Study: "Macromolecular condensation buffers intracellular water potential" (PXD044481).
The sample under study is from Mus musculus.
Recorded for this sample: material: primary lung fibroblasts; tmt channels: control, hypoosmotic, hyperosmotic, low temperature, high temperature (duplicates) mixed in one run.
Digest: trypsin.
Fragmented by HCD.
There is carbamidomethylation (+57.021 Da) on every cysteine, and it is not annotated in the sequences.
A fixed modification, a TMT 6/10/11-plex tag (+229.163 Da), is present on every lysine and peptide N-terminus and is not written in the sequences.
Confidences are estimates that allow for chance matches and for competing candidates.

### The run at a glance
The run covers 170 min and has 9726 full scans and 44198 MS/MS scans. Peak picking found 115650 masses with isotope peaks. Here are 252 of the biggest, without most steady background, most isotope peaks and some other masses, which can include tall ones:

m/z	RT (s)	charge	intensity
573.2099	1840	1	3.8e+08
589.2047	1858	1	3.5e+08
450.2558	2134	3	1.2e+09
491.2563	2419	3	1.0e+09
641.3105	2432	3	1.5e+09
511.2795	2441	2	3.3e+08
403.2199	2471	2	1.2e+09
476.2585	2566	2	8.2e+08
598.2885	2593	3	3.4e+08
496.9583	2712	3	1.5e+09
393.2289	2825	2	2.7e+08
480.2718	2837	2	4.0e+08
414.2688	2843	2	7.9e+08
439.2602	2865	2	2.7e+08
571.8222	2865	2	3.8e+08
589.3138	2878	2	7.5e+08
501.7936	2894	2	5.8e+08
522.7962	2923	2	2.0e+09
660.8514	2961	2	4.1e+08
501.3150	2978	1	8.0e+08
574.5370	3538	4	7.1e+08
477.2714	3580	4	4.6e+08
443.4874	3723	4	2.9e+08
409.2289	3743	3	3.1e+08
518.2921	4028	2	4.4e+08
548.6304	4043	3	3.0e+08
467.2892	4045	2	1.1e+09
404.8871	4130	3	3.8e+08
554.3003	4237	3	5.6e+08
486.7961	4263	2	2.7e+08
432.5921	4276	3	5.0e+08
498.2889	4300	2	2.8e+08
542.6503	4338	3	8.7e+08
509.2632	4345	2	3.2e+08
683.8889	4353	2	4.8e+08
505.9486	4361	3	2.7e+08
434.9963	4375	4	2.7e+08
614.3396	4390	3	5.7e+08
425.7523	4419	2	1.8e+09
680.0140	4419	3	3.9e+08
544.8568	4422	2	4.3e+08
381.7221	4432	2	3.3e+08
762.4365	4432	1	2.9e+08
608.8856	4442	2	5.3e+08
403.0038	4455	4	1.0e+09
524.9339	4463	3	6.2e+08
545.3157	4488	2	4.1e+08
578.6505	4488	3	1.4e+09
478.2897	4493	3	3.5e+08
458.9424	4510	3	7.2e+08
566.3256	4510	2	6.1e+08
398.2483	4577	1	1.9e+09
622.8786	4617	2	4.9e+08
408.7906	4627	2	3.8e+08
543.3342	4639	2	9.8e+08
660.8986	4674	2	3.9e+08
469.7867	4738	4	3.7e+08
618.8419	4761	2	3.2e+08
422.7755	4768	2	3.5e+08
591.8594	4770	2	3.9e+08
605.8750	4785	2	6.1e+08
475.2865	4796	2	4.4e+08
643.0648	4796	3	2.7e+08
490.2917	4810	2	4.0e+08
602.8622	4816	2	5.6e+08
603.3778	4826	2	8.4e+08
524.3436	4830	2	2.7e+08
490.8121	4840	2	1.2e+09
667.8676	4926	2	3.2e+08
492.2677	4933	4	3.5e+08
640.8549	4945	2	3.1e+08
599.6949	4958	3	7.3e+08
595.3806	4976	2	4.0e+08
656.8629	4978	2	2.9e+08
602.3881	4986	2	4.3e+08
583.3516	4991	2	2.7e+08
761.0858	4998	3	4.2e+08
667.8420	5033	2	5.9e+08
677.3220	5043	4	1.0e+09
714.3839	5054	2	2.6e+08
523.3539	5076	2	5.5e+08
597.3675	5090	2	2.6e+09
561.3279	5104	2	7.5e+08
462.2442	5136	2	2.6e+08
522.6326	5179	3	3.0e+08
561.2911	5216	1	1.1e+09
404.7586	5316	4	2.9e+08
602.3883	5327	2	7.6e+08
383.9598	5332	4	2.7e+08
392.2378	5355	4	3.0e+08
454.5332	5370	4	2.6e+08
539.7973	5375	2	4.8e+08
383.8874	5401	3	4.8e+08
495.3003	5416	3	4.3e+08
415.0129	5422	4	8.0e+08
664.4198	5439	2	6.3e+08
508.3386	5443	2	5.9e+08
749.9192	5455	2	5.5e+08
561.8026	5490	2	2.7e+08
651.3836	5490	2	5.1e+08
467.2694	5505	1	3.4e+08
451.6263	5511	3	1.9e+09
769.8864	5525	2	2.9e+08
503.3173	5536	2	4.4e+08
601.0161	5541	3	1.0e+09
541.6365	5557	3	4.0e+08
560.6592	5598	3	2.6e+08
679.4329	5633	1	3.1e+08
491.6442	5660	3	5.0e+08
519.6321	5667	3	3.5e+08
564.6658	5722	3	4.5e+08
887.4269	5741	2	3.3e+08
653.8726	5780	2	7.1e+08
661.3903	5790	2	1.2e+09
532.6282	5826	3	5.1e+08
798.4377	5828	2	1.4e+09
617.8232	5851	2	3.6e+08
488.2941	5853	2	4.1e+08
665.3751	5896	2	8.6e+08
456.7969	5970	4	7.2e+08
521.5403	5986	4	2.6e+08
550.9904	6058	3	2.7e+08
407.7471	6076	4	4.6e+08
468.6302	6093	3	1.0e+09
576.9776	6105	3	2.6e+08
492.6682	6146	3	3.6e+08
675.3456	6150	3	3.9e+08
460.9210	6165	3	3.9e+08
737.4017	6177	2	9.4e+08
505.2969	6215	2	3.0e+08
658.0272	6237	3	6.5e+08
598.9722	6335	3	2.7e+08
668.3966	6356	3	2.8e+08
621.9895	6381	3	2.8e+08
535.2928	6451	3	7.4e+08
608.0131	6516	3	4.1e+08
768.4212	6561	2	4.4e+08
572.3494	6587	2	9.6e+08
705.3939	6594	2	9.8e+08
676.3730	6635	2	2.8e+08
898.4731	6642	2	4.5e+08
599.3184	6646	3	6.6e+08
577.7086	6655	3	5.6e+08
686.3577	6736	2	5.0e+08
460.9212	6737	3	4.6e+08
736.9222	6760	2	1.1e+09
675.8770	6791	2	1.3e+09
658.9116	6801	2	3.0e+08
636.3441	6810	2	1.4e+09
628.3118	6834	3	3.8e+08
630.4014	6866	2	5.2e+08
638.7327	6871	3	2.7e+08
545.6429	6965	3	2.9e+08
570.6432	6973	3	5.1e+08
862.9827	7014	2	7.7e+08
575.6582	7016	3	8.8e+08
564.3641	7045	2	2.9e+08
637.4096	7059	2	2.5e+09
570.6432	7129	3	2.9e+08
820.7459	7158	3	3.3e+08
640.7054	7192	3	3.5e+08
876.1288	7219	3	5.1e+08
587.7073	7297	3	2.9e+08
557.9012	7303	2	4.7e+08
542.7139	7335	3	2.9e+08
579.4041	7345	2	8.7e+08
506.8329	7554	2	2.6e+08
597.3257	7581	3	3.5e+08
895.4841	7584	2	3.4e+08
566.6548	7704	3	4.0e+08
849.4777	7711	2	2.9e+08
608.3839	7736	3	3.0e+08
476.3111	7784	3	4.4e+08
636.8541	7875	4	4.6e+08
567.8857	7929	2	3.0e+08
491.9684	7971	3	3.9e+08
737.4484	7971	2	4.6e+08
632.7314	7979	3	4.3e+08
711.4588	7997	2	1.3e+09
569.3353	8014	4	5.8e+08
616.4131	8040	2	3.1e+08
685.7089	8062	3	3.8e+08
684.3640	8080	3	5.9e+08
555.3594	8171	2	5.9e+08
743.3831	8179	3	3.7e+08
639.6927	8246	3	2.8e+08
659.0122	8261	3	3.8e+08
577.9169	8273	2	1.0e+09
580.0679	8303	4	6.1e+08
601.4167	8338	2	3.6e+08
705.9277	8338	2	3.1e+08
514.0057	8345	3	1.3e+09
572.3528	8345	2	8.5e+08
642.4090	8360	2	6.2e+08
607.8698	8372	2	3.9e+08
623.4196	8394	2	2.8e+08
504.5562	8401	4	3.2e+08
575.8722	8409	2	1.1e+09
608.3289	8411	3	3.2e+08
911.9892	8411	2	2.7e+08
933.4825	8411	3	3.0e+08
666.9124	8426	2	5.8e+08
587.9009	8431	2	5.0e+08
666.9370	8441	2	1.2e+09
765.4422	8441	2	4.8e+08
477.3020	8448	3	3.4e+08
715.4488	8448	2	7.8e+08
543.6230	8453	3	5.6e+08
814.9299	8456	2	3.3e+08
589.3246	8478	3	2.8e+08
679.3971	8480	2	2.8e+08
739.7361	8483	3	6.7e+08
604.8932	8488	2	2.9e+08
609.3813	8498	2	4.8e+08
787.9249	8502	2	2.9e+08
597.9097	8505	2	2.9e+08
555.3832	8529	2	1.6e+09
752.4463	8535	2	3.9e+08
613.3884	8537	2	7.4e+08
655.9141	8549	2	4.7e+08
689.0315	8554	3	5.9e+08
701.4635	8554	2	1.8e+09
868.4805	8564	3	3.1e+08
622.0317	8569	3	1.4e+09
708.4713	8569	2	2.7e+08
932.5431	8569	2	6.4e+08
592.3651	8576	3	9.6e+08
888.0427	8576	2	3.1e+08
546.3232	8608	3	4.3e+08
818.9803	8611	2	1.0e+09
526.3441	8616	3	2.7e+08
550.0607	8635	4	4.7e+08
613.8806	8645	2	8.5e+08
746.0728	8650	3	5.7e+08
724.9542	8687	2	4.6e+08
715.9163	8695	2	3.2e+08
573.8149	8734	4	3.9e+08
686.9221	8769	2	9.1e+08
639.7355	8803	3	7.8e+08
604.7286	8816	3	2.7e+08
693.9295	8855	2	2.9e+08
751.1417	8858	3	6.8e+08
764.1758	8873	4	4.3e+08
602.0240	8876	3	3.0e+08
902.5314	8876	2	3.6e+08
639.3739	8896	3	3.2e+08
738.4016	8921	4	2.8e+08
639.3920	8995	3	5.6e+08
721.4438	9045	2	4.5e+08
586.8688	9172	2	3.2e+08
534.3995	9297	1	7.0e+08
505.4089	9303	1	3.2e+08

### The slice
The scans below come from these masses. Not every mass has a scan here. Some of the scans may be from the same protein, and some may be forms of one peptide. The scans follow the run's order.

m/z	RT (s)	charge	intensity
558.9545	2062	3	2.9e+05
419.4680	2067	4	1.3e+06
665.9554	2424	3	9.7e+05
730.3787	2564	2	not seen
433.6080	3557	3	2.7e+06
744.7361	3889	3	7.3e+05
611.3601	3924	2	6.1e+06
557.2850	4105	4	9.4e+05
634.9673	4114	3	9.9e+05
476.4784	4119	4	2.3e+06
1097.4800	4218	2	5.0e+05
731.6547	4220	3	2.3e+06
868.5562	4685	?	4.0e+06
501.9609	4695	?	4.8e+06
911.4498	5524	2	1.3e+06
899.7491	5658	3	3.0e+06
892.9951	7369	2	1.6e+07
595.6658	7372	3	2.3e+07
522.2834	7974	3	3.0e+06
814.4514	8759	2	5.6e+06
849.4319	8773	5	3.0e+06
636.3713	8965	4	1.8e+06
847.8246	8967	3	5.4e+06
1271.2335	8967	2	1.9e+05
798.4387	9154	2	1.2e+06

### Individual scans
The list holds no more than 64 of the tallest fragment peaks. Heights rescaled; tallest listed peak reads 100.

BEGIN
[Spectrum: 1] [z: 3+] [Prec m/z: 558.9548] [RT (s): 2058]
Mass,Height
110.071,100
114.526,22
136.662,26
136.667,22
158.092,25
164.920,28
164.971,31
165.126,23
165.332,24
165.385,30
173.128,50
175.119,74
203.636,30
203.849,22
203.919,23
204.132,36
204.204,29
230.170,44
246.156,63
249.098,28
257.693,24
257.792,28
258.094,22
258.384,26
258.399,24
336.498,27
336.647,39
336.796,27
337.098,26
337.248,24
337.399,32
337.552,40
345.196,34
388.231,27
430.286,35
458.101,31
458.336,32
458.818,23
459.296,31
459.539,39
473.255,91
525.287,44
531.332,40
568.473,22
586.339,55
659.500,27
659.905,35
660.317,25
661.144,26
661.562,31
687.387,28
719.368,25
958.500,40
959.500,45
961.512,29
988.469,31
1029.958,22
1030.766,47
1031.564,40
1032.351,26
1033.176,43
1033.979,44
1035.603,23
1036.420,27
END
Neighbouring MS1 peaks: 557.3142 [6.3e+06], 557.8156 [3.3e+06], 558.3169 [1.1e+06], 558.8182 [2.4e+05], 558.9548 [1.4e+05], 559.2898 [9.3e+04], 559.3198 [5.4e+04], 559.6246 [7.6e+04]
Possible sequences:
* DQLTPGDGHHVNR - 99%
Ion assignments: 110.071 [immonium H], 158.092 [y(1)-17], 175.119 [y(1)], 230.170 [intact tag], 345.196 [b(1)], 388.231 [y(3)], 473.255 [b(2)], 525.287 [y(4)], 586.339 [b(3)], 687.387 [b(4)], 719.368 [y(6)], 988.469 [y(9)]

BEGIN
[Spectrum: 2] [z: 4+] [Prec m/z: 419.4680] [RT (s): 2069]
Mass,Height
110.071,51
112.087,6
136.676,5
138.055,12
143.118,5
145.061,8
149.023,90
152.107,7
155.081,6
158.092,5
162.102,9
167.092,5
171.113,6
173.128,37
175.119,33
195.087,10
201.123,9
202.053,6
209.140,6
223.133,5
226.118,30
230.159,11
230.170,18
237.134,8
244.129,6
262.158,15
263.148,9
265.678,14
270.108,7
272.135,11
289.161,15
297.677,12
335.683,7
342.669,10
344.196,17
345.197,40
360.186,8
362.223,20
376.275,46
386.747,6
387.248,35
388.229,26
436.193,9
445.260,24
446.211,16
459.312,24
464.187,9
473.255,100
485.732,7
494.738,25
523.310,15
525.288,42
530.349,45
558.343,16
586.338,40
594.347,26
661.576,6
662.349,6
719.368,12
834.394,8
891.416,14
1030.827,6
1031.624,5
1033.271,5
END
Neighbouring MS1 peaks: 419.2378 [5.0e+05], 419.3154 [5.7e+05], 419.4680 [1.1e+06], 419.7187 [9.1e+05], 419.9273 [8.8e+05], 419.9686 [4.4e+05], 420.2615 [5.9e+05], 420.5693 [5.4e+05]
The same neutral mass as scan 1, at another charge and at about the same time. Recurring here: scan 1's b(1), b(2), b(3), y(1), y(3), y(4) and y(6).
Possible sequences:
* DQLTPGDGHHVNR - 99%
Ion assignments: 110.071 [immonium H], 112.087 [immonium R-17], 155.081 [int(PG)], 158.092 [y(1)-17], 167.092 [int(GH-28)], 175.119 [y(1)], 195.087 [int(GH)], 209.140 [int(HV-28)], 230.170 [intact tag], 237.134 [int(HV)], 263.148 [y(4)^2+], 270.108 [int(PGD)], 272.135 [y(2)-17], 289.161 [y(2)], 345.197 [b(1)], 360.186 [y(6)^2+], 388.229 [y(3)], 445.260 [a(2)], 446.211 [y(8)^2+], 464.187 [int(PGDGH)], 473.255 [b(2)], 485.732 [y(9)-18^2+], 494.738 [y(9)^2+], 525.288 [y(4)], 558.343 [a(3)], 586.338 [b(3)], 662.349 [y(5)], 719.368 [y(6)], 834.394 [y(7)], 891.416 [y(8)]

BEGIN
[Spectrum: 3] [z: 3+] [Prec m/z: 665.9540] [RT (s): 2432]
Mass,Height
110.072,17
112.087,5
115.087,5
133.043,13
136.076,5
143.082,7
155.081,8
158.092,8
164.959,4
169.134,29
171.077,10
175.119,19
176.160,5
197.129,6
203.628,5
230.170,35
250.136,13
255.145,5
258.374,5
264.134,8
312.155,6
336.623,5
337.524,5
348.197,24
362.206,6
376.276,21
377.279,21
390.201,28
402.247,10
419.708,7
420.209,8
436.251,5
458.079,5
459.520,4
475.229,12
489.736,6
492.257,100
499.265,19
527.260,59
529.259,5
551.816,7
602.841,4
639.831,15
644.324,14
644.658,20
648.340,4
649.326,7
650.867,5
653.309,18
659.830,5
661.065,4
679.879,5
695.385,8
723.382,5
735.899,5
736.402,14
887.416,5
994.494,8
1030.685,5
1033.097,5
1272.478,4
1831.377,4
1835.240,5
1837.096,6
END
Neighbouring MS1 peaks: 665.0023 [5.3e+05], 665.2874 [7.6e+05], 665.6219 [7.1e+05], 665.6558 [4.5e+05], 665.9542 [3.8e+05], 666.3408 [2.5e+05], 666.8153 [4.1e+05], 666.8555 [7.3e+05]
Possible sequences:
* CHPVDGTCACDPGYR with an M+2 precursor - 75%
* something else - 25%
Ion assignments: 110.072 [immonium H], 112.087 [immonium R-17], 133.043 [immonium C(cam)], 136.076 [immonium Y], 158.092 [y(1)-17], 175.119 [y(1)], 230.170 [intact tag], 264.134 [b(2)^2+], 312.155 [int(PVD)], 362.206 [a(1)], 390.201 [b(1)], 419.708 [b(5)^2+], 420.209 [b(5)^2+ iso1], 475.229 [y(4)-17], 489.736 [b(7)-18^2+], 492.257 [y(4)], 499.265 [a(2)], 527.260 [b(2)], 695.385 [a(4)], 723.382 [b(4)]

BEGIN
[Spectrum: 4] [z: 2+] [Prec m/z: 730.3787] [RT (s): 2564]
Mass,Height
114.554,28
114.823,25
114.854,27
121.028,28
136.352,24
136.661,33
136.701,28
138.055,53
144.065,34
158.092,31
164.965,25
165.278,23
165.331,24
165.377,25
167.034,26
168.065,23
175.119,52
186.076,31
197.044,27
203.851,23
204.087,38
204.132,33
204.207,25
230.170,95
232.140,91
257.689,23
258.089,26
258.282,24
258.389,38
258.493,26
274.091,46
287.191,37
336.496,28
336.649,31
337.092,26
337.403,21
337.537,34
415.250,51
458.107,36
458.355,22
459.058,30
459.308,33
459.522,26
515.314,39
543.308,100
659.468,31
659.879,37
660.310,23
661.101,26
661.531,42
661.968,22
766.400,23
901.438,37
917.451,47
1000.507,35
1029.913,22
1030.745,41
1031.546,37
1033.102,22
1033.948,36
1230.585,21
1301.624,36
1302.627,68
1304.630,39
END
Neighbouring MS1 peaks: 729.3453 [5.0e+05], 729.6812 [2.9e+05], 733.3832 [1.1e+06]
Possible sequences:
* GQQPCTVVEGR - 99%
Ion assignments: 158.092 [y(1)-17], 175.119 [y(1)], 230.170 [intact tag], 232.140 [y(2)], 287.191 [b(1)], 415.250 [b(2)], 515.314 [a(3)], 543.308 [b(3)], 901.438 [b(6)], 917.451 [y(8)], 1000.507 [b(7)]

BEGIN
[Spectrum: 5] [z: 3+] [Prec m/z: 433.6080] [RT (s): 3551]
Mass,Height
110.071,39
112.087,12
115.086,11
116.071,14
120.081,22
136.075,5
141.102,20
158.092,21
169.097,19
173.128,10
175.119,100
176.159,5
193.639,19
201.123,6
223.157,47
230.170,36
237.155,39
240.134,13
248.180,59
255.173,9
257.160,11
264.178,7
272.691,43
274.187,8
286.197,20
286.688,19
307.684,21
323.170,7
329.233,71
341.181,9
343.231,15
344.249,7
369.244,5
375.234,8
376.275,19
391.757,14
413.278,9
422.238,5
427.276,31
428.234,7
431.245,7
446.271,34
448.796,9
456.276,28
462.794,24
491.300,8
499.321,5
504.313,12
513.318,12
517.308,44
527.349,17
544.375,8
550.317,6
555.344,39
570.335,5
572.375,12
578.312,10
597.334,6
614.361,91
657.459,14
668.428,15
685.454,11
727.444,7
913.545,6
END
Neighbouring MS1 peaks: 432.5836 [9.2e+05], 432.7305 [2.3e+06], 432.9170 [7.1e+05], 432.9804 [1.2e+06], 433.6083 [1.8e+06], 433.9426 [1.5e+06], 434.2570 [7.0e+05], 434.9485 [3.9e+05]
Possible sequences:
* RSVLPAATVR - 99%
Ion assignments: 112.087 [immonium R-17], 141.102 [int(PA-28)], 158.092 [y(1)-17], 169.097 [int(PA)], 173.128 [int(TV-28)], 175.119 [y(1)], 193.639 [b(1)^2+], 201.123 [int(TV)], 230.170 [intact tag], 237.155 [b(2)^2+], 240.134 [int(PAA)], 257.160 [y(2)-17], 274.187 [y(2)], 286.688 [b(3)^2+], 307.684 [y(6)^2+], 341.181 [int(PAAT)], 343.231 [b(4)^2+], 375.234 [y(3)], 391.757 [b(5)^2+], 427.276 [b(6)^2+], 446.271 [y(4)], 456.276 [b(2)-17], 462.794 [b(7)^2+], 504.313 [b(8)-18^2+], 513.318 [b(8)^2+], 517.308 [y(5)], 544.375 [a(3)], 555.344 [b(3)-17], 572.375 [b(3)], 597.334 [y(6)-17], 614.361 [y(6)], 657.459 [a(4)], 668.428 [b(4)-17], 685.454 [b(4)], 727.444 [y(7)], 913.545 [y(9)]

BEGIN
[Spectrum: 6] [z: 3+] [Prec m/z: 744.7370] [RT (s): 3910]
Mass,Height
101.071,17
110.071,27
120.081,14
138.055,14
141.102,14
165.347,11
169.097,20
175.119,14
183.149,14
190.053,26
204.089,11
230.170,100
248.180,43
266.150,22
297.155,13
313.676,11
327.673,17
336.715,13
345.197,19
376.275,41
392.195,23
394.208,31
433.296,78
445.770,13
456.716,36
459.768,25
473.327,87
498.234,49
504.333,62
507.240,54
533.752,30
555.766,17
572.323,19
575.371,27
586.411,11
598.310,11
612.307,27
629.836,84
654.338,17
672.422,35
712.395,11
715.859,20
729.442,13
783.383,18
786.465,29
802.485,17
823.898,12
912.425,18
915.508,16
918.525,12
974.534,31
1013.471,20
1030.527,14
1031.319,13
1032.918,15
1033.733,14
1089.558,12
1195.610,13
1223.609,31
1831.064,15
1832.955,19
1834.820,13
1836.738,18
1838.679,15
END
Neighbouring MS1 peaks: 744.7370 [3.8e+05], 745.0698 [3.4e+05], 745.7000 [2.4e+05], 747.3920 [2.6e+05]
Possible sequences:
* DSKEPQN(+0.98)GDSELPK - 99%
Ion assignments: 101.071 [immonium Q], 230.170 [intact tag], 345.197 [b(1)], 376.275 [y(1)], 459.768 [b(4)^2+], 473.327 [y(2)], 572.323 [b(6)^2+], 586.411 [y(3)], 629.836 [b(7)^2+], 715.859 [b(9)^2+], 802.485 [y(5)], 823.898 [b(11)^2+], 918.525 [b(4)], 974.534 [y(7)], 1089.558 [y(8)]

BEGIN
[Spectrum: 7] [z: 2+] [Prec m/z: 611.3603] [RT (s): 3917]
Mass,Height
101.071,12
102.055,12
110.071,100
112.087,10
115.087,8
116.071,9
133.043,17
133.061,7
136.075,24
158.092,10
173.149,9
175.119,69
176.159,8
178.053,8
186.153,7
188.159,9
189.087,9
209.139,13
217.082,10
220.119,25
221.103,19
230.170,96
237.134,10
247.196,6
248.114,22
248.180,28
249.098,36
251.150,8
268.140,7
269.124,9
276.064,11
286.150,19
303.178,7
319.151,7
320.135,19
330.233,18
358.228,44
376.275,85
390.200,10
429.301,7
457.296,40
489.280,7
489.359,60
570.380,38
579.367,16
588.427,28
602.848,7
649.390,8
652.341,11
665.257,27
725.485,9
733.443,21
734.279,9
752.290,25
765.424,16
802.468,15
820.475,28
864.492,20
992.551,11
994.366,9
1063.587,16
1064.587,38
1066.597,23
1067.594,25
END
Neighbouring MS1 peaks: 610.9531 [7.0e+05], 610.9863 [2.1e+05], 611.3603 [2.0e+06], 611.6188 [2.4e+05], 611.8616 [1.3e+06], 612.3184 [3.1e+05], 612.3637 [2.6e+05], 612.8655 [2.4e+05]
Possible sequences:
* QVIYSVQR - 99%
Ion assignments: 101.071 [immonium Q], 112.087 [immonium R-17], 136.075 [immonium Y], 158.092 [y(1)-17], 175.119 [y(1)], 230.170 [intact tag], 286.150 [y(2)-17], 303.178 [y(2)], 330.233 [a(1)], 358.228 [b(1)], 429.301 [a(2)], 457.296 [b(2)], 489.280 [y(4)], 570.380 [b(3)], 602.848 [precursor-17^2+], 652.341 [y(5)], 733.443 [b(4)], 765.424 [y(6)], 802.468 [b(5)-18], 820.475 [b(5)], 864.492 [y(7)]

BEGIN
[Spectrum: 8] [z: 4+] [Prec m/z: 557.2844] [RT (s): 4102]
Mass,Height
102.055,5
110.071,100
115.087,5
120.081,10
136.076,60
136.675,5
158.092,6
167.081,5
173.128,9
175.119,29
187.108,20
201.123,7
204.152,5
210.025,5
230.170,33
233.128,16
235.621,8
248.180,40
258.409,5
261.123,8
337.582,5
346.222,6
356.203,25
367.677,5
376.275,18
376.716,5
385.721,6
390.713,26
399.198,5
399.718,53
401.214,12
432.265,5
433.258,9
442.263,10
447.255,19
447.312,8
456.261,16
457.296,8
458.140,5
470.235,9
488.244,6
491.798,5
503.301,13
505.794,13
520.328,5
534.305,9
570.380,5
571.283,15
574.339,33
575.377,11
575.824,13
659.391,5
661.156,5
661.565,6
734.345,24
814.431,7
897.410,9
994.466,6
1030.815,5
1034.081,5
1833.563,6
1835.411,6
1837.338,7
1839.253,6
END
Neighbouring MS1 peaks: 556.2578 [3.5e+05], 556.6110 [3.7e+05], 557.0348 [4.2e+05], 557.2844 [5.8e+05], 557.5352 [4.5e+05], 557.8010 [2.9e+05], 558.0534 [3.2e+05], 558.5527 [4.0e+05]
Possible sequences:
* TTAAHSLVGTPYYM(+15.99)SPER - 90%
Ion assignments: 102.055 [immonium E], 110.071 [immonium H], 136.076 [immonium Y], 158.092 [y(1)-17], 173.128 [int(SL-28)], 175.119 [y(1)], 201.123 [int(SL)], 230.170 [intact tag], 233.128 [int(PY-28)], 235.621 [y(4)-18^2+], 261.123 [int(PY)], 356.203 [b(5)^2+], 390.713 [b(6)-18^2+], 399.718 [b(6)^2+], 401.214 [y(3)], 432.265 [b(2)], 447.255 [b(7)-18^2+], 456.261 [b(7)^2+], 470.235 [y(4)-18], 488.244 [y(4)], 503.301 [b(3)], 505.794 [b(8)^2+], 534.305 [b(9)^2+], 571.283 [y(5)-64], 574.339 [b(4)], 575.824 [b(10)-18^2+], 734.345 [y(6)-64], 897.410 [y(7)-64], 994.466 [y(8)-64]

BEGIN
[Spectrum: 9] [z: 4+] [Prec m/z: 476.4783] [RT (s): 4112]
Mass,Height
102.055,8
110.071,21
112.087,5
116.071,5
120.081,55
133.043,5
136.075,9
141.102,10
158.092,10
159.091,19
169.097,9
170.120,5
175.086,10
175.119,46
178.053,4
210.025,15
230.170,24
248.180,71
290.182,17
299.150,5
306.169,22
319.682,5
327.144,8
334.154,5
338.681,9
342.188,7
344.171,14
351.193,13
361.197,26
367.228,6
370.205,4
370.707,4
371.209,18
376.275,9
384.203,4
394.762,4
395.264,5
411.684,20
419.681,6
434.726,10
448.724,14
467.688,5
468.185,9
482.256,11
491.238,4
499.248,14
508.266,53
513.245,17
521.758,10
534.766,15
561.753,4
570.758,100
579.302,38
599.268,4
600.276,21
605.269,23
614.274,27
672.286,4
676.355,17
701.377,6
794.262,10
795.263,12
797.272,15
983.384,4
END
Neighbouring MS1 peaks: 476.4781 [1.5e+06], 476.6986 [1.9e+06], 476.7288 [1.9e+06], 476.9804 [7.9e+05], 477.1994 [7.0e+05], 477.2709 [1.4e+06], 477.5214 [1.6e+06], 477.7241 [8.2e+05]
Possible sequences:
* HDREEEDSPAFWR - 99%
Ion assignments: 102.055 [immonium E], 110.071 [immonium H], 112.087 [immonium R-17], 120.081 [immonium F], 141.102 [int(PA-28)], 158.092 [y(1)-17], 159.091 [immonium W], 169.097 [int(PA)], 175.119 [y(1)], 230.170 [intact tag], 319.682 [b(3)^2+], 334.154 [int(FW)], 338.681 [y(5)^2+], 344.171 [y(2)-17], 361.197 [y(2)], 367.228 [b(1)], 384.203 [b(4)^2+], 448.724 [b(5)^2+], 482.256 [b(2)], 491.238 [y(3)-17], 508.266 [y(3)], 513.245 [b(6)^2+], 561.753 [b(7)-18^2+], 570.758 [b(7)^2+], 579.302 [y(4)], 605.269 [b(8)-18^2+], 614.274 [b(8)^2+], 676.355 [y(5)]

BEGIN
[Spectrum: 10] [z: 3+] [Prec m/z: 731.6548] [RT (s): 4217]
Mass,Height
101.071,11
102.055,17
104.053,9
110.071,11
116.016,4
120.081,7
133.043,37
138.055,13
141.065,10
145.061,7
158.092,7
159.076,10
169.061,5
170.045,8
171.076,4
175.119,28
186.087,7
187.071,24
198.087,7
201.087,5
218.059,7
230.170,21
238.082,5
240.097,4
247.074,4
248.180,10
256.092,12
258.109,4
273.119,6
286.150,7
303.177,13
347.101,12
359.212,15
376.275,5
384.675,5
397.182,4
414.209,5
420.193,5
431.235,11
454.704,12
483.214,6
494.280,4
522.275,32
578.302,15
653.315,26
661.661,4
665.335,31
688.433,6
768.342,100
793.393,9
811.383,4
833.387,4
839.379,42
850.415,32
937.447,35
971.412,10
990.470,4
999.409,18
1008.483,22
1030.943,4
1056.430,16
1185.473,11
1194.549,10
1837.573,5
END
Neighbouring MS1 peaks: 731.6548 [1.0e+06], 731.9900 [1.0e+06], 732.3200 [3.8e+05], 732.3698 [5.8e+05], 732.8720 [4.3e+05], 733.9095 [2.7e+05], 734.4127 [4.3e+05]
Possible sequences:
* EYMDACGEASGQSFQQR - 99%
Ion assignments: 101.071 [immonium Q], 102.055 [immonium E], 104.053 [immonium M], 120.081 [immonium F], 133.043 [immonium C(cam)], 141.065 [int(AS-18)], 145.061 [int(SG)], 158.092 [y(1)-17], 159.076 [int(AS)], 175.119 [y(1)], 186.087 [int(GQ)], 187.071 [int(DA)], 201.087 [int(EA)], 218.059 [int(CG)], 230.170 [intact tag], 240.097 [int(GEA-18)], 247.074 [int(MD)], 258.109 [int(GEA)], 273.119 [int(SGQ)], 286.150 [y(2)-17], 303.177 [y(2)], 347.101 [int(DAC)], 359.212 [b(1)], 414.209 [y(3)-17], 431.235 [y(3)], 494.280 [a(2)], 522.275 [b(2)], 578.302 [y(4)], 653.315 [b(3)], 665.335 [y(5)], 768.342 [b(4)], 793.393 [y(6)], 811.383 [a(5)], 833.387 [y(7)-17], 839.379 [b(5)], 850.415 [y(7)], 937.447 [y(8)], 971.412 [a(6)], 990.470 [y(9)-18], 999.409 [b(6)], 1008.483 [y(9)], 1056.430 [b(7)], 1185.473 [b(8)], 1194.549 [y(11)]

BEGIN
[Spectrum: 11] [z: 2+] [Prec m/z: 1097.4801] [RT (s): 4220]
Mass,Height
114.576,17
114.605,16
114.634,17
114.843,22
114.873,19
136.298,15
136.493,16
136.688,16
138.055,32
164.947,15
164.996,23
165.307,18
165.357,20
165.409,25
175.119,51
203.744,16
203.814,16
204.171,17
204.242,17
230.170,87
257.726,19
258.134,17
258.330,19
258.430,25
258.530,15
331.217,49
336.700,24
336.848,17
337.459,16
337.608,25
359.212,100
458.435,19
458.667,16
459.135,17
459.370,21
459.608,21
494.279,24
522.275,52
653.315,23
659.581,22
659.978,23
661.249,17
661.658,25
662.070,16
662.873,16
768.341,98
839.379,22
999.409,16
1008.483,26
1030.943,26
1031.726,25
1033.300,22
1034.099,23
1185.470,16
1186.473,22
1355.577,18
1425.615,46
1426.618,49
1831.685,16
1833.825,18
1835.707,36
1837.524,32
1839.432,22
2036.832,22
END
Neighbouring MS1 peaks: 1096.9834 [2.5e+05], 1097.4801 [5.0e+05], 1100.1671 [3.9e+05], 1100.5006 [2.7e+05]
Possible sequences:
* EYMDACGEASGQSFQQR with an M+1 precursor - 99%
Ion assignments: 175.119 [y(1)], 230.170 [intact tag], 331.217 [a(1)], 359.212 [b(1)], 494.279 [a(2)], 522.275 [b(2)], 653.315 [b(3)], 768.341 [b(4)], 839.379 [b(5)], 999.409 [b(6)], 1008.483 [y(9)], 1185.470 [b(8)], 1186.473 [b(8) iso1], 1425.615 [y(13)], 1426.618 [y(13) iso1]

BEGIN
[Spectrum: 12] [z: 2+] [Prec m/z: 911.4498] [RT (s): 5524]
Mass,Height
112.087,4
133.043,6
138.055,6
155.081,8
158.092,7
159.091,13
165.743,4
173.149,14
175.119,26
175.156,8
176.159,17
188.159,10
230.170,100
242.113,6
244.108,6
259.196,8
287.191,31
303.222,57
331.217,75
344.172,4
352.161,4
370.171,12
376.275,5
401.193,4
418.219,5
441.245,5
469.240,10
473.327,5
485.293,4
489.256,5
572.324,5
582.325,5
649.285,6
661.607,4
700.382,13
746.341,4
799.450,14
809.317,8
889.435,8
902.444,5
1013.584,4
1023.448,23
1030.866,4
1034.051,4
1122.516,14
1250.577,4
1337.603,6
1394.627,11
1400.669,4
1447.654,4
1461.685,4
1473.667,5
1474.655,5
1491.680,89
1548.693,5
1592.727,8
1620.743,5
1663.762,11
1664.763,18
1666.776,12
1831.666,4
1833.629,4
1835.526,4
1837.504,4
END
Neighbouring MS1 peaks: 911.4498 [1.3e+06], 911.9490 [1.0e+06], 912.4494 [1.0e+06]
Possible sequences:
* TPGSQVLTCCAGWR - 99%
Ion assignments: 112.087 [immonium R-17], 133.043 [immonium C(cam)], 155.081 [int(PG)], 158.092 [y(1)-17], 159.091 [immonium W], 175.119 [y(1)], 230.170 [intact tag], 242.113 [int(PGS)], 244.108 [int(GW)], 303.222 [a(1)], 331.217 [b(1)], 344.172 [y(2)-17], 370.171 [int(PGSQ)], 401.193 [y(3)-17], 418.219 [y(3)], 469.240 [int(PGSQV)], 485.293 [b(3)], 489.256 [y(4)], 572.324 [b(4)], 582.325 [int(PGSQVL)], 649.285 [y(5)], 700.382 [b(5)], 746.341 [y(13)^2+], 799.450 [b(6)], 809.317 [y(6)], 902.444 [precursor-18^2+], 1013.584 [b(8)], 1023.448 [y(8)], 1122.516 [y(9)], 1250.577 [y(10)], 1337.603 [y(11)], 1394.627 [y(12)], 1473.667 [y(13)-18], 1474.655 [y(13)-17], 1491.680 [y(13)]

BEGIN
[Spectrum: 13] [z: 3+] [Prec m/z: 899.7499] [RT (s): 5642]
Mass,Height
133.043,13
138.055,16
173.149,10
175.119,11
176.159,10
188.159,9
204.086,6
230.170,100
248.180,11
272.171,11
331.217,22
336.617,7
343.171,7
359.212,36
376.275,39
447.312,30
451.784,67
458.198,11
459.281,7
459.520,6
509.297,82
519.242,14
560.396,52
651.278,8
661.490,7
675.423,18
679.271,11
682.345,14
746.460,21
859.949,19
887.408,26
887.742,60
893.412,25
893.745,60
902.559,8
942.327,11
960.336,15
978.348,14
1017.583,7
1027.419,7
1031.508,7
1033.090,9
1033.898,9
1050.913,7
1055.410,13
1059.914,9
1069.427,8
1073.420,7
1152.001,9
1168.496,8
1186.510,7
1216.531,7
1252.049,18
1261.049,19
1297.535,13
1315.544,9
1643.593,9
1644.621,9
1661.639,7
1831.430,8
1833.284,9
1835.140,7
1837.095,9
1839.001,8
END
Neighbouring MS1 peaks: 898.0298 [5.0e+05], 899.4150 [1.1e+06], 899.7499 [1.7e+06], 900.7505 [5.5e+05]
Possible sequences: no confident match

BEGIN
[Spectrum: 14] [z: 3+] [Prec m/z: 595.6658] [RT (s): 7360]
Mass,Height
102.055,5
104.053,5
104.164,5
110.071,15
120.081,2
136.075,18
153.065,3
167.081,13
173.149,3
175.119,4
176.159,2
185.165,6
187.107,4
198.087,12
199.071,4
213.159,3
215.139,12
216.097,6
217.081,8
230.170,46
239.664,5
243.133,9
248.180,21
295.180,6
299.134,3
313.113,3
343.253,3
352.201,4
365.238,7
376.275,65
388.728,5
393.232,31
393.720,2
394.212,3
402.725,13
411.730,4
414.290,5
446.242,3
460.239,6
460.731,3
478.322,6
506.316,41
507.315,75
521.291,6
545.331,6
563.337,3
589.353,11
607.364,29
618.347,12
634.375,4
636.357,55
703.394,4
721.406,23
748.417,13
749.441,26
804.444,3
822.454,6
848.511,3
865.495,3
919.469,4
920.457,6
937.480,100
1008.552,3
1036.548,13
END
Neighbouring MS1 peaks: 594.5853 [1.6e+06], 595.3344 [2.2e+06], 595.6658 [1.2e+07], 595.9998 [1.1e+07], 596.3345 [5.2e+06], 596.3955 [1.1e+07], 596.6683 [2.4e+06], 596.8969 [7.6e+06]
Possible sequences:
* YITNTDVLEMK - 99%
Ion assignments: 102.055 [immonium E], 104.053 [immonium M], 136.075 [immonium Y], 185.165 [int(VL-28)], 198.087 [int(TN-18)], 199.071 [int(TD-18)], 213.159 [int(VL)], 215.139 [int(IT)], 216.097 [int(TN)], 217.081 [int(TD)], 230.170 [intact tag], 243.133 [int(LE)], 365.238 [a(1)], 376.275 [y(1)], 393.232 [b(1)], 478.322 [a(2)], 506.316 [b(2)], 507.315 [y(2)], 589.353 [b(3)-18], 607.364 [b(3)], 618.347 [y(3)-18], 636.357 [y(3)], 703.394 [b(4)-18], 721.406 [b(4)], 749.441 [y(4)], 804.444 [b(5)-18], 822.454 [b(5)], 848.511 [y(5)], 919.469 [b(6)-18], 920.457 [b(6)-17], 937.480 [b(6)], 1008.552 [a(7)], 1036.548 [b(7)]

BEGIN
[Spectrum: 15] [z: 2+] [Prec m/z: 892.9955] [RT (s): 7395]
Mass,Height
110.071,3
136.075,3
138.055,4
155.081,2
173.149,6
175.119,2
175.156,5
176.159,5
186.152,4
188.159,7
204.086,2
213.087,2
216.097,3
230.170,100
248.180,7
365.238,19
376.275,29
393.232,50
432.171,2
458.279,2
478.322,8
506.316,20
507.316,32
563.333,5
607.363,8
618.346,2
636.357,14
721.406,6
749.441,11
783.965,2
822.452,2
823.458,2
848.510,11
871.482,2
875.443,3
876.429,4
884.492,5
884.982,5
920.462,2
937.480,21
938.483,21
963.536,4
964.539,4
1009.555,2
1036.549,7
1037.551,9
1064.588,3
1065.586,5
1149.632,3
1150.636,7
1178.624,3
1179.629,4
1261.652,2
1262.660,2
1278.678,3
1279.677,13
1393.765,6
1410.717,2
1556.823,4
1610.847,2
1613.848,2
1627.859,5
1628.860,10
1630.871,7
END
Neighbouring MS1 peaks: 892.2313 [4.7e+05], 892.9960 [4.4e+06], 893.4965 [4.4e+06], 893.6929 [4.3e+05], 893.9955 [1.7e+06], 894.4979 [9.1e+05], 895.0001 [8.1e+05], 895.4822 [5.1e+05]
Same neutral mass as scan 14, at another charge. Recurring here: scan 14's b(5), b(6), b(7), y(1), y(2), y(3), y(4) and y(5).
Possible sequences:
* YITNTDVLEMK - 99%
Ion assignments: 136.075 [immonium Y], 216.097 [int(TN)], 230.170 [intact tag], 365.238 [a(1)], 376.275 [y(1)], 393.232 [b(1)], 432.171 [int(TNTD)], 478.322 [a(2)], 506.316 [b(2)], 507.316 [y(2)], 607.363 [b(3)], 618.346 [y(3)-18], 636.357 [y(3)], 721.406 [b(4)], 749.441 [y(4)], 822.452 [b(5)], 848.510 [y(5)], 920.462 [b(6)-17], 937.480 [b(6)], 938.483 [b(6) iso1], 963.536 [y(6)], 964.539 [y(6) iso1], 1036.549 [b(7)], 1064.588 [y(7)], 1149.632 [b(8)], 1178.624 [y(8)], 1261.652 [b(9)-17], 1262.660 [b(9)-17 iso1], 1278.678 [b(9)], 1279.677 [y(9)]

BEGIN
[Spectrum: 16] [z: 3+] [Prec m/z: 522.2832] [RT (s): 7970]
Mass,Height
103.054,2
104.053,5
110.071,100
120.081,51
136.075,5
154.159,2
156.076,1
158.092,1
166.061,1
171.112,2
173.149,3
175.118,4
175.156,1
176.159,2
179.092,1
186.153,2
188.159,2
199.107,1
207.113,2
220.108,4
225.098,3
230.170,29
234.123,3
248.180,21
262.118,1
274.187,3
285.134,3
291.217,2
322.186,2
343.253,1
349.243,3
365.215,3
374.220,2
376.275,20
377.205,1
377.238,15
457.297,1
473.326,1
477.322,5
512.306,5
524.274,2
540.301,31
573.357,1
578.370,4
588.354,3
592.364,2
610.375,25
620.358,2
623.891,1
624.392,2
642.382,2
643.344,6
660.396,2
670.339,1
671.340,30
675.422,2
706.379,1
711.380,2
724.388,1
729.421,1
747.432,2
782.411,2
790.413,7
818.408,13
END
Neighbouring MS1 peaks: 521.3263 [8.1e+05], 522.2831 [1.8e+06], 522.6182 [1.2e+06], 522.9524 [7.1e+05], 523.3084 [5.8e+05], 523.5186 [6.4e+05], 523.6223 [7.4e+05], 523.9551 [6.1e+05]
Possible sequences:
* FYMFHSFK - 99%
Ion assignments: 104.053 [immonium M], 110.071 [immonium H], 120.081 [immonium F], 136.075 [immonium Y], 225.098 [int(HS)], 230.170 [intact tag], 285.134 [int(FH)], 349.243 [a(1)], 365.215 [y(4)-18^2+], 374.220 [y(4)^2+], 376.275 [y(1)], 377.238 [b(1)], 512.306 [a(2)], 540.301 [b(2)], 592.364 [y(3)-18], 610.375 [y(3)], 643.344 [a(3)], 671.340 [b(3)], 729.421 [y(4)-18], 747.432 [y(4)], 790.413 [a(4)], 818.408 [b(4)]

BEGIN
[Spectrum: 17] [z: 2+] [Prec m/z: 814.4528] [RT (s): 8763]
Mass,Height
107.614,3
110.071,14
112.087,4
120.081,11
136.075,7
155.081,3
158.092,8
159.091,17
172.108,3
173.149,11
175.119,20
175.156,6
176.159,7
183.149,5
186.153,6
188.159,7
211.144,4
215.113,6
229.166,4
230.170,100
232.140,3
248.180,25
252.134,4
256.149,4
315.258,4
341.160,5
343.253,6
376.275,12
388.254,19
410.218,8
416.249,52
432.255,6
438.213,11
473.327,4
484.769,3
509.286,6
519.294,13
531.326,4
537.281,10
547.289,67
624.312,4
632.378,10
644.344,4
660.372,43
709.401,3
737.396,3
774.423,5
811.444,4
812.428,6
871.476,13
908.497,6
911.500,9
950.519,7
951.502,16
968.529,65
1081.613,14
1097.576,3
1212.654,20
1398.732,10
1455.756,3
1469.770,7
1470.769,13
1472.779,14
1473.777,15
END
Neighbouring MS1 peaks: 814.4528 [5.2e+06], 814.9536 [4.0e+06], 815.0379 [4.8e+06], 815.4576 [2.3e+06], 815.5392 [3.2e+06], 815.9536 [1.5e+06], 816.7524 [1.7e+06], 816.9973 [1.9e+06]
Possible sequences:
* WMLPPGWVSLGR - 99%
Ion assignments: 112.087 [immonium R-17], 155.081 [int(PG)], 158.092 [y(1)-17], 159.091 [immonium W], 175.119 [y(1)], 183.149 [int(LP-28)], 211.144 [int(LP)], 215.113 [y(2)-17], 230.170 [intact tag], 232.140 [y(2)], 252.134 [int(PPG)], 341.160 [int(PGW)], 388.254 [a(1)], 416.249 [b(1)], 432.255 [y(4)], 438.213 [int(PPGW)], 484.769 [y(9)^2+], 519.294 [a(2)], 531.326 [y(5)], 537.281 [int(PPGWV)], 547.289 [b(2)], 624.312 [int(PPGWVS)], 632.378 [a(3)], 660.372 [b(3)], 774.423 [y(7)], 871.476 [y(8)], 911.500 [b(6)], 950.519 [y(9)-18], 951.502 [y(9)-17], 968.529 [y(9)], 1081.613 [y(10)], 1097.576 [b(7)], 1212.654 [y(11)]

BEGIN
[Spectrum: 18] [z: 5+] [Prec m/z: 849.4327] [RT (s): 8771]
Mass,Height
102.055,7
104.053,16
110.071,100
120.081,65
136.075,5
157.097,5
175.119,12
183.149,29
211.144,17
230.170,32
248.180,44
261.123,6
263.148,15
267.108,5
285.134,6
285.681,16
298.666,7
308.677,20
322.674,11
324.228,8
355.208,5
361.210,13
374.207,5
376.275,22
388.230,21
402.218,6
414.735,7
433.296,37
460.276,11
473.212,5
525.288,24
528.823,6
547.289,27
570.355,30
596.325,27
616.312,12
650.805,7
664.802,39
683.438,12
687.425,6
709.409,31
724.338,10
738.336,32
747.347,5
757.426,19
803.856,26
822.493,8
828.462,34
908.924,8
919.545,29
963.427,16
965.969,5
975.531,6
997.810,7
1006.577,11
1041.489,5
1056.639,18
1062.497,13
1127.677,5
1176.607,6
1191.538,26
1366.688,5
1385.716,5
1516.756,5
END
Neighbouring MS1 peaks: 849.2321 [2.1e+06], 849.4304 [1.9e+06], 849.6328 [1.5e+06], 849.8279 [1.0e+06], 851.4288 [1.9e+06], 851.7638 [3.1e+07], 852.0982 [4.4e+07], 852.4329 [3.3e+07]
Possible sequences:
* GDVDMSEVEHFMPILMEKEEEGMLSPILAHGGVR with an M+2 precursor - 99%
Ion assignments: 102.055 [immonium E], 104.053 [immonium M], 110.071 [immonium H], 120.081 [immonium F], 157.097 [int(GV)], 175.119 [y(1)], 183.149 [int(PI-28)], 211.144 [int(PI)], 230.170 [intact tag], 263.148 [y(5)^2+], 267.108 [int(EH)], 285.134 [int(HF)], 298.666 [y(6)^2+], 324.228 [int(PIL)], 355.208 [y(7)^2+], 388.230 [y(4)], 402.218 [b(2)], 460.276 [y(9)^2+], 525.288 [y(5)], 596.325 [y(6)], 616.312 [b(4)], 664.802 [b(10)^2+], 709.409 [y(7)], 738.336 [b(11)^2+], 747.347 [b(5)], 803.856 [b(12)^2+], 822.493 [y(8)], 908.924 [b(14)^2+], 919.545 [y(9)], 963.427 [b(7)], 997.810 [b(22)^3+], 1006.577 [y(10)], 1041.489 [b(23)^3+], 1062.497 [b(8)], 1191.538 [b(9)]

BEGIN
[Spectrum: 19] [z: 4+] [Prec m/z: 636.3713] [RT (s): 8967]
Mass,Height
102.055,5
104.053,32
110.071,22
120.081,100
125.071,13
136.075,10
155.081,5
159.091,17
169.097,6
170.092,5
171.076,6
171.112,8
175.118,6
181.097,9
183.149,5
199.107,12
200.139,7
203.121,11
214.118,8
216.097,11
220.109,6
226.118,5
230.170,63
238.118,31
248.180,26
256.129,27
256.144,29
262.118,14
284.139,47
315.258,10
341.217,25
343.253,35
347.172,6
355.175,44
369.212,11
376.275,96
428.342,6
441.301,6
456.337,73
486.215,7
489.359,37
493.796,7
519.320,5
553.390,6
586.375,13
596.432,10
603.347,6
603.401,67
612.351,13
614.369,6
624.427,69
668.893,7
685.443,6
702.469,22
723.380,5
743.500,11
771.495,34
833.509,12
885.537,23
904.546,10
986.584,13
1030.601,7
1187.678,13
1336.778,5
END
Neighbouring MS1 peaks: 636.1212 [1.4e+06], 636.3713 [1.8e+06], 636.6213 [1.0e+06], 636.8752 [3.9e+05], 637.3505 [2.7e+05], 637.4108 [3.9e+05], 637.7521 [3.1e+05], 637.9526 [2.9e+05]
Possible sequences:
* LLPAFNTPTGIPWAMVNLK with an M+1 precursor - 99%
Ion assignments: 104.053 [immonium M], 120.081 [immonium F], 159.091 [immonium W], 169.097 [int(PA)], 171.112 [int(GI)], 181.097 [int(TP-18)], 199.107 [int(TP)], 214.118 [int(VN)], 216.097 [int(NT)], 230.170 [intact tag], 238.118 [int(PTG-18)], 256.129 [int(PTG)], 256.144 [int(PW-28)], 262.118 [int(FN)], 284.139 [int(PW)], 315.258 [a(1)], 343.253 [b(1)], 355.175 [int(PWA)], 369.212 [int(PTGI)], 376.275 [y(1)], 428.342 [a(2)], 456.337 [b(2)], 486.215 [int(PWAM)], 489.359 [y(2)], 553.390 [b(3)], 586.375 [y(3)-17], 596.432 [a(4)], 603.401 [y(3)], 624.427 [b(4)], 685.443 [y(4)-17], 702.469 [y(4)], 743.500 [a(5)], 771.495 [b(5)], 833.509 [y(5)], 885.537 [b(6)], 904.546 [y(6)], 986.584 [b(7)], 1187.678 [y(8)], 1336.778 [b(11)-18]

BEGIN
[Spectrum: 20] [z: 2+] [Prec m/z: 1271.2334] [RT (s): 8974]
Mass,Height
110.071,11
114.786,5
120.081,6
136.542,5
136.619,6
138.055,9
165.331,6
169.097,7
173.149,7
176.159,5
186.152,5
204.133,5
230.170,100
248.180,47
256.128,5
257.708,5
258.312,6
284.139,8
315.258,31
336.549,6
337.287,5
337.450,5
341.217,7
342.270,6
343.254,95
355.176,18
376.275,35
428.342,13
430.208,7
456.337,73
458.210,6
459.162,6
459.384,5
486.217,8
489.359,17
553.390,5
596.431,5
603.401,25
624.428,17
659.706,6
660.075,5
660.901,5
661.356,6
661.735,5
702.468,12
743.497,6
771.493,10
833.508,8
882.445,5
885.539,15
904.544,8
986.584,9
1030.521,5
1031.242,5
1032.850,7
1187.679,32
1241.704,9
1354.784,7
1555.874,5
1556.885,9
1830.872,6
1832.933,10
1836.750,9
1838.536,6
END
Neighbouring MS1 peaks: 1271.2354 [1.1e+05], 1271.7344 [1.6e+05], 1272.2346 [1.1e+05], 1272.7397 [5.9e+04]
Possible sequences:
* LLPAFNTPTGIPWAMVNLK - 99%
Ion assignments: 120.081 [immonium F], 169.097 [int(PA)], 230.170 [intact tag], 256.128 [int(PTG)], 284.139 [int(PW)], 315.258 [a(1)], 343.254 [b(1)], 355.176 [int(PWA)], 376.275 [y(1)], 428.342 [a(2)], 430.208 [int(PAFN)], 456.337 [b(2)], 486.217 [int(PWAM)], 489.359 [y(2)], 553.390 [b(3)], 596.431 [a(4)], 603.401 [y(3)], 624.428 [b(4)], 702.468 [y(4)], 743.497 [a(5)], 771.493 [b(5)], 833.508 [y(5)], 885.539 [b(6)], 904.544 [y(6)], 986.584 [b(7)], 1187.679 [y(8)], 1241.704 [b(10)], 1354.784 [b(11)], 1555.874 [y(12)], 1556.885 [y(12) iso1]

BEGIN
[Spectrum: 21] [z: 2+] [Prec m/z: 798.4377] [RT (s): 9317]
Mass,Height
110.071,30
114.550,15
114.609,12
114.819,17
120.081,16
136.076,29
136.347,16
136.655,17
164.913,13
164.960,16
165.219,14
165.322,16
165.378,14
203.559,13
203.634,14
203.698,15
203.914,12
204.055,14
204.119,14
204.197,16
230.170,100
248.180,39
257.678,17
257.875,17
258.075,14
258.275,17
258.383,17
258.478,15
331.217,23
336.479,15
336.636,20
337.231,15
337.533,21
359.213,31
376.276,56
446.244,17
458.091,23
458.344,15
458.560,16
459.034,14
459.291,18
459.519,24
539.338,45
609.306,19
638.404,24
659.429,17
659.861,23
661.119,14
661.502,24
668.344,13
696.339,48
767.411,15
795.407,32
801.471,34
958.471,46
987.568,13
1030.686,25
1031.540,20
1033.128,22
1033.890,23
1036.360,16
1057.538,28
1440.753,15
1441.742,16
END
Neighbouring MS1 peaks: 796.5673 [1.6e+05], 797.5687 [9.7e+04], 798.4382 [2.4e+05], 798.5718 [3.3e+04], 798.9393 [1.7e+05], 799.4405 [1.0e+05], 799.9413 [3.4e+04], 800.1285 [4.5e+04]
Possible sequences:
* ESYSVYVYK - 99%
Ion assignments: 136.076 [immonium Y], 230.170 [intact tag], 331.217 [a(1)], 359.213 [b(1)], 376.276 [y(1)], 446.244 [b(2)], 539.338 [y(2)], 609.306 [b(3)], 638.404 [y(3)], 668.344 [a(4)], 696.339 [b(4)], 767.411 [a(5)], 795.407 [b(5)], 801.471 [y(4)], 958.471 [b(6)], 987.568 [y(6)], 1057.538 [b(7)]

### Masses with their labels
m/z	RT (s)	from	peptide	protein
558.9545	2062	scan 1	DQLTPGDGHHVNR	Hspa13
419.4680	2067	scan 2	DQLTPGDGHHVNR	Hspa13
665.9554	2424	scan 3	CHPVDGTCACDPGYR with an M+2 precursor (uncertain)	Scarf2, if the peptide is right
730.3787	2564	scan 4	GQQPCTVVEGR	Scarf2
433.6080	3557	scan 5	RSVLPAATVR	Scarf2
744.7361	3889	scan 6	DSKEPQN(+0.98)GDSELPK	Hspa13
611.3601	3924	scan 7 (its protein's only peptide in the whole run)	QVIYSVQR	Lmbrd2 (rests on one peptide)
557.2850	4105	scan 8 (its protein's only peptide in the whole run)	TTAAHSLVGTPYYM(+15.99)SPER	Nek6 (or a close relative) (rests on one peptide)
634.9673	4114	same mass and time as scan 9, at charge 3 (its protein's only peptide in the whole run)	HDREEEDSPAFWR	Fhit (rests on one peptide)
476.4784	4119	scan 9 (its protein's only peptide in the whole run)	HDREEEDSPAFWR	Fhit (rests on one peptide)
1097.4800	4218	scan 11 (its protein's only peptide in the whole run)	EYMDACGEASGQSFQQR with an M+1 precursor	Zcchc8 (rests on one peptide)
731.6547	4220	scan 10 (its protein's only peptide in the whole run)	EYMDACGEASGQSFQQR	Zcchc8 (rests on one peptide)
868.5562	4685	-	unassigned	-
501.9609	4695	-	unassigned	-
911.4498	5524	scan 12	TPGSQVLTCCAGWR	Scarf2
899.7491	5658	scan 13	unassigned	-
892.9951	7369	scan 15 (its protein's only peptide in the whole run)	YITNTDVLEMK	Tmed5 (rests on one peptide)
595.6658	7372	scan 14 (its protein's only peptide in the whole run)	YITNTDVLEMK	Tmed5 (rests on one peptide)
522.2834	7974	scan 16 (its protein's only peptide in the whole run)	FYMFHSFK	Ccnk (rests on one peptide)
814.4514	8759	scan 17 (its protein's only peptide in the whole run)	WMLPPGWVSLGR	Tpp1 (rests on one peptide)
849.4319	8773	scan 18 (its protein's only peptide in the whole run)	GDVDMSEVEHFMPILMEKEEEGMLSPILAHGGVR with an M+2 precursor	Ap1m1 (rests on one peptide)
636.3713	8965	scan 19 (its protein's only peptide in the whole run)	LLPAFNTPTGIPWAMVNLK with an M+1 precursor	Man1a2 (rests on one peptide)
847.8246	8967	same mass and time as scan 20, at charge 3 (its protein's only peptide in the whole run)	LLPAFNTPTGIPWAMVNLK	Man1a2 (rests on one peptide)
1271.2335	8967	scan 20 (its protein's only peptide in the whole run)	LLPAFNTPTGIPWAMVNLK	Man1a2 (rests on one peptide)
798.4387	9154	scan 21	ESYSVYVYK	H2bc4 (or a close relative)

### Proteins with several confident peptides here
- Scans 1, 2 and 6: 2 peptides of Heat shock 70 kDa protein 13 (Hspa13, Q8BM72). These scans cover residues 317-343 of its 471 residues.
- Scans 4, 5 and 12: 3 peptides of Scavenger receptor class F member 2 (Scarf2, P59222). These scans cover residues 48-61, 283-293 and 770-779 of its 833 residues. Scan 3 may belong here too.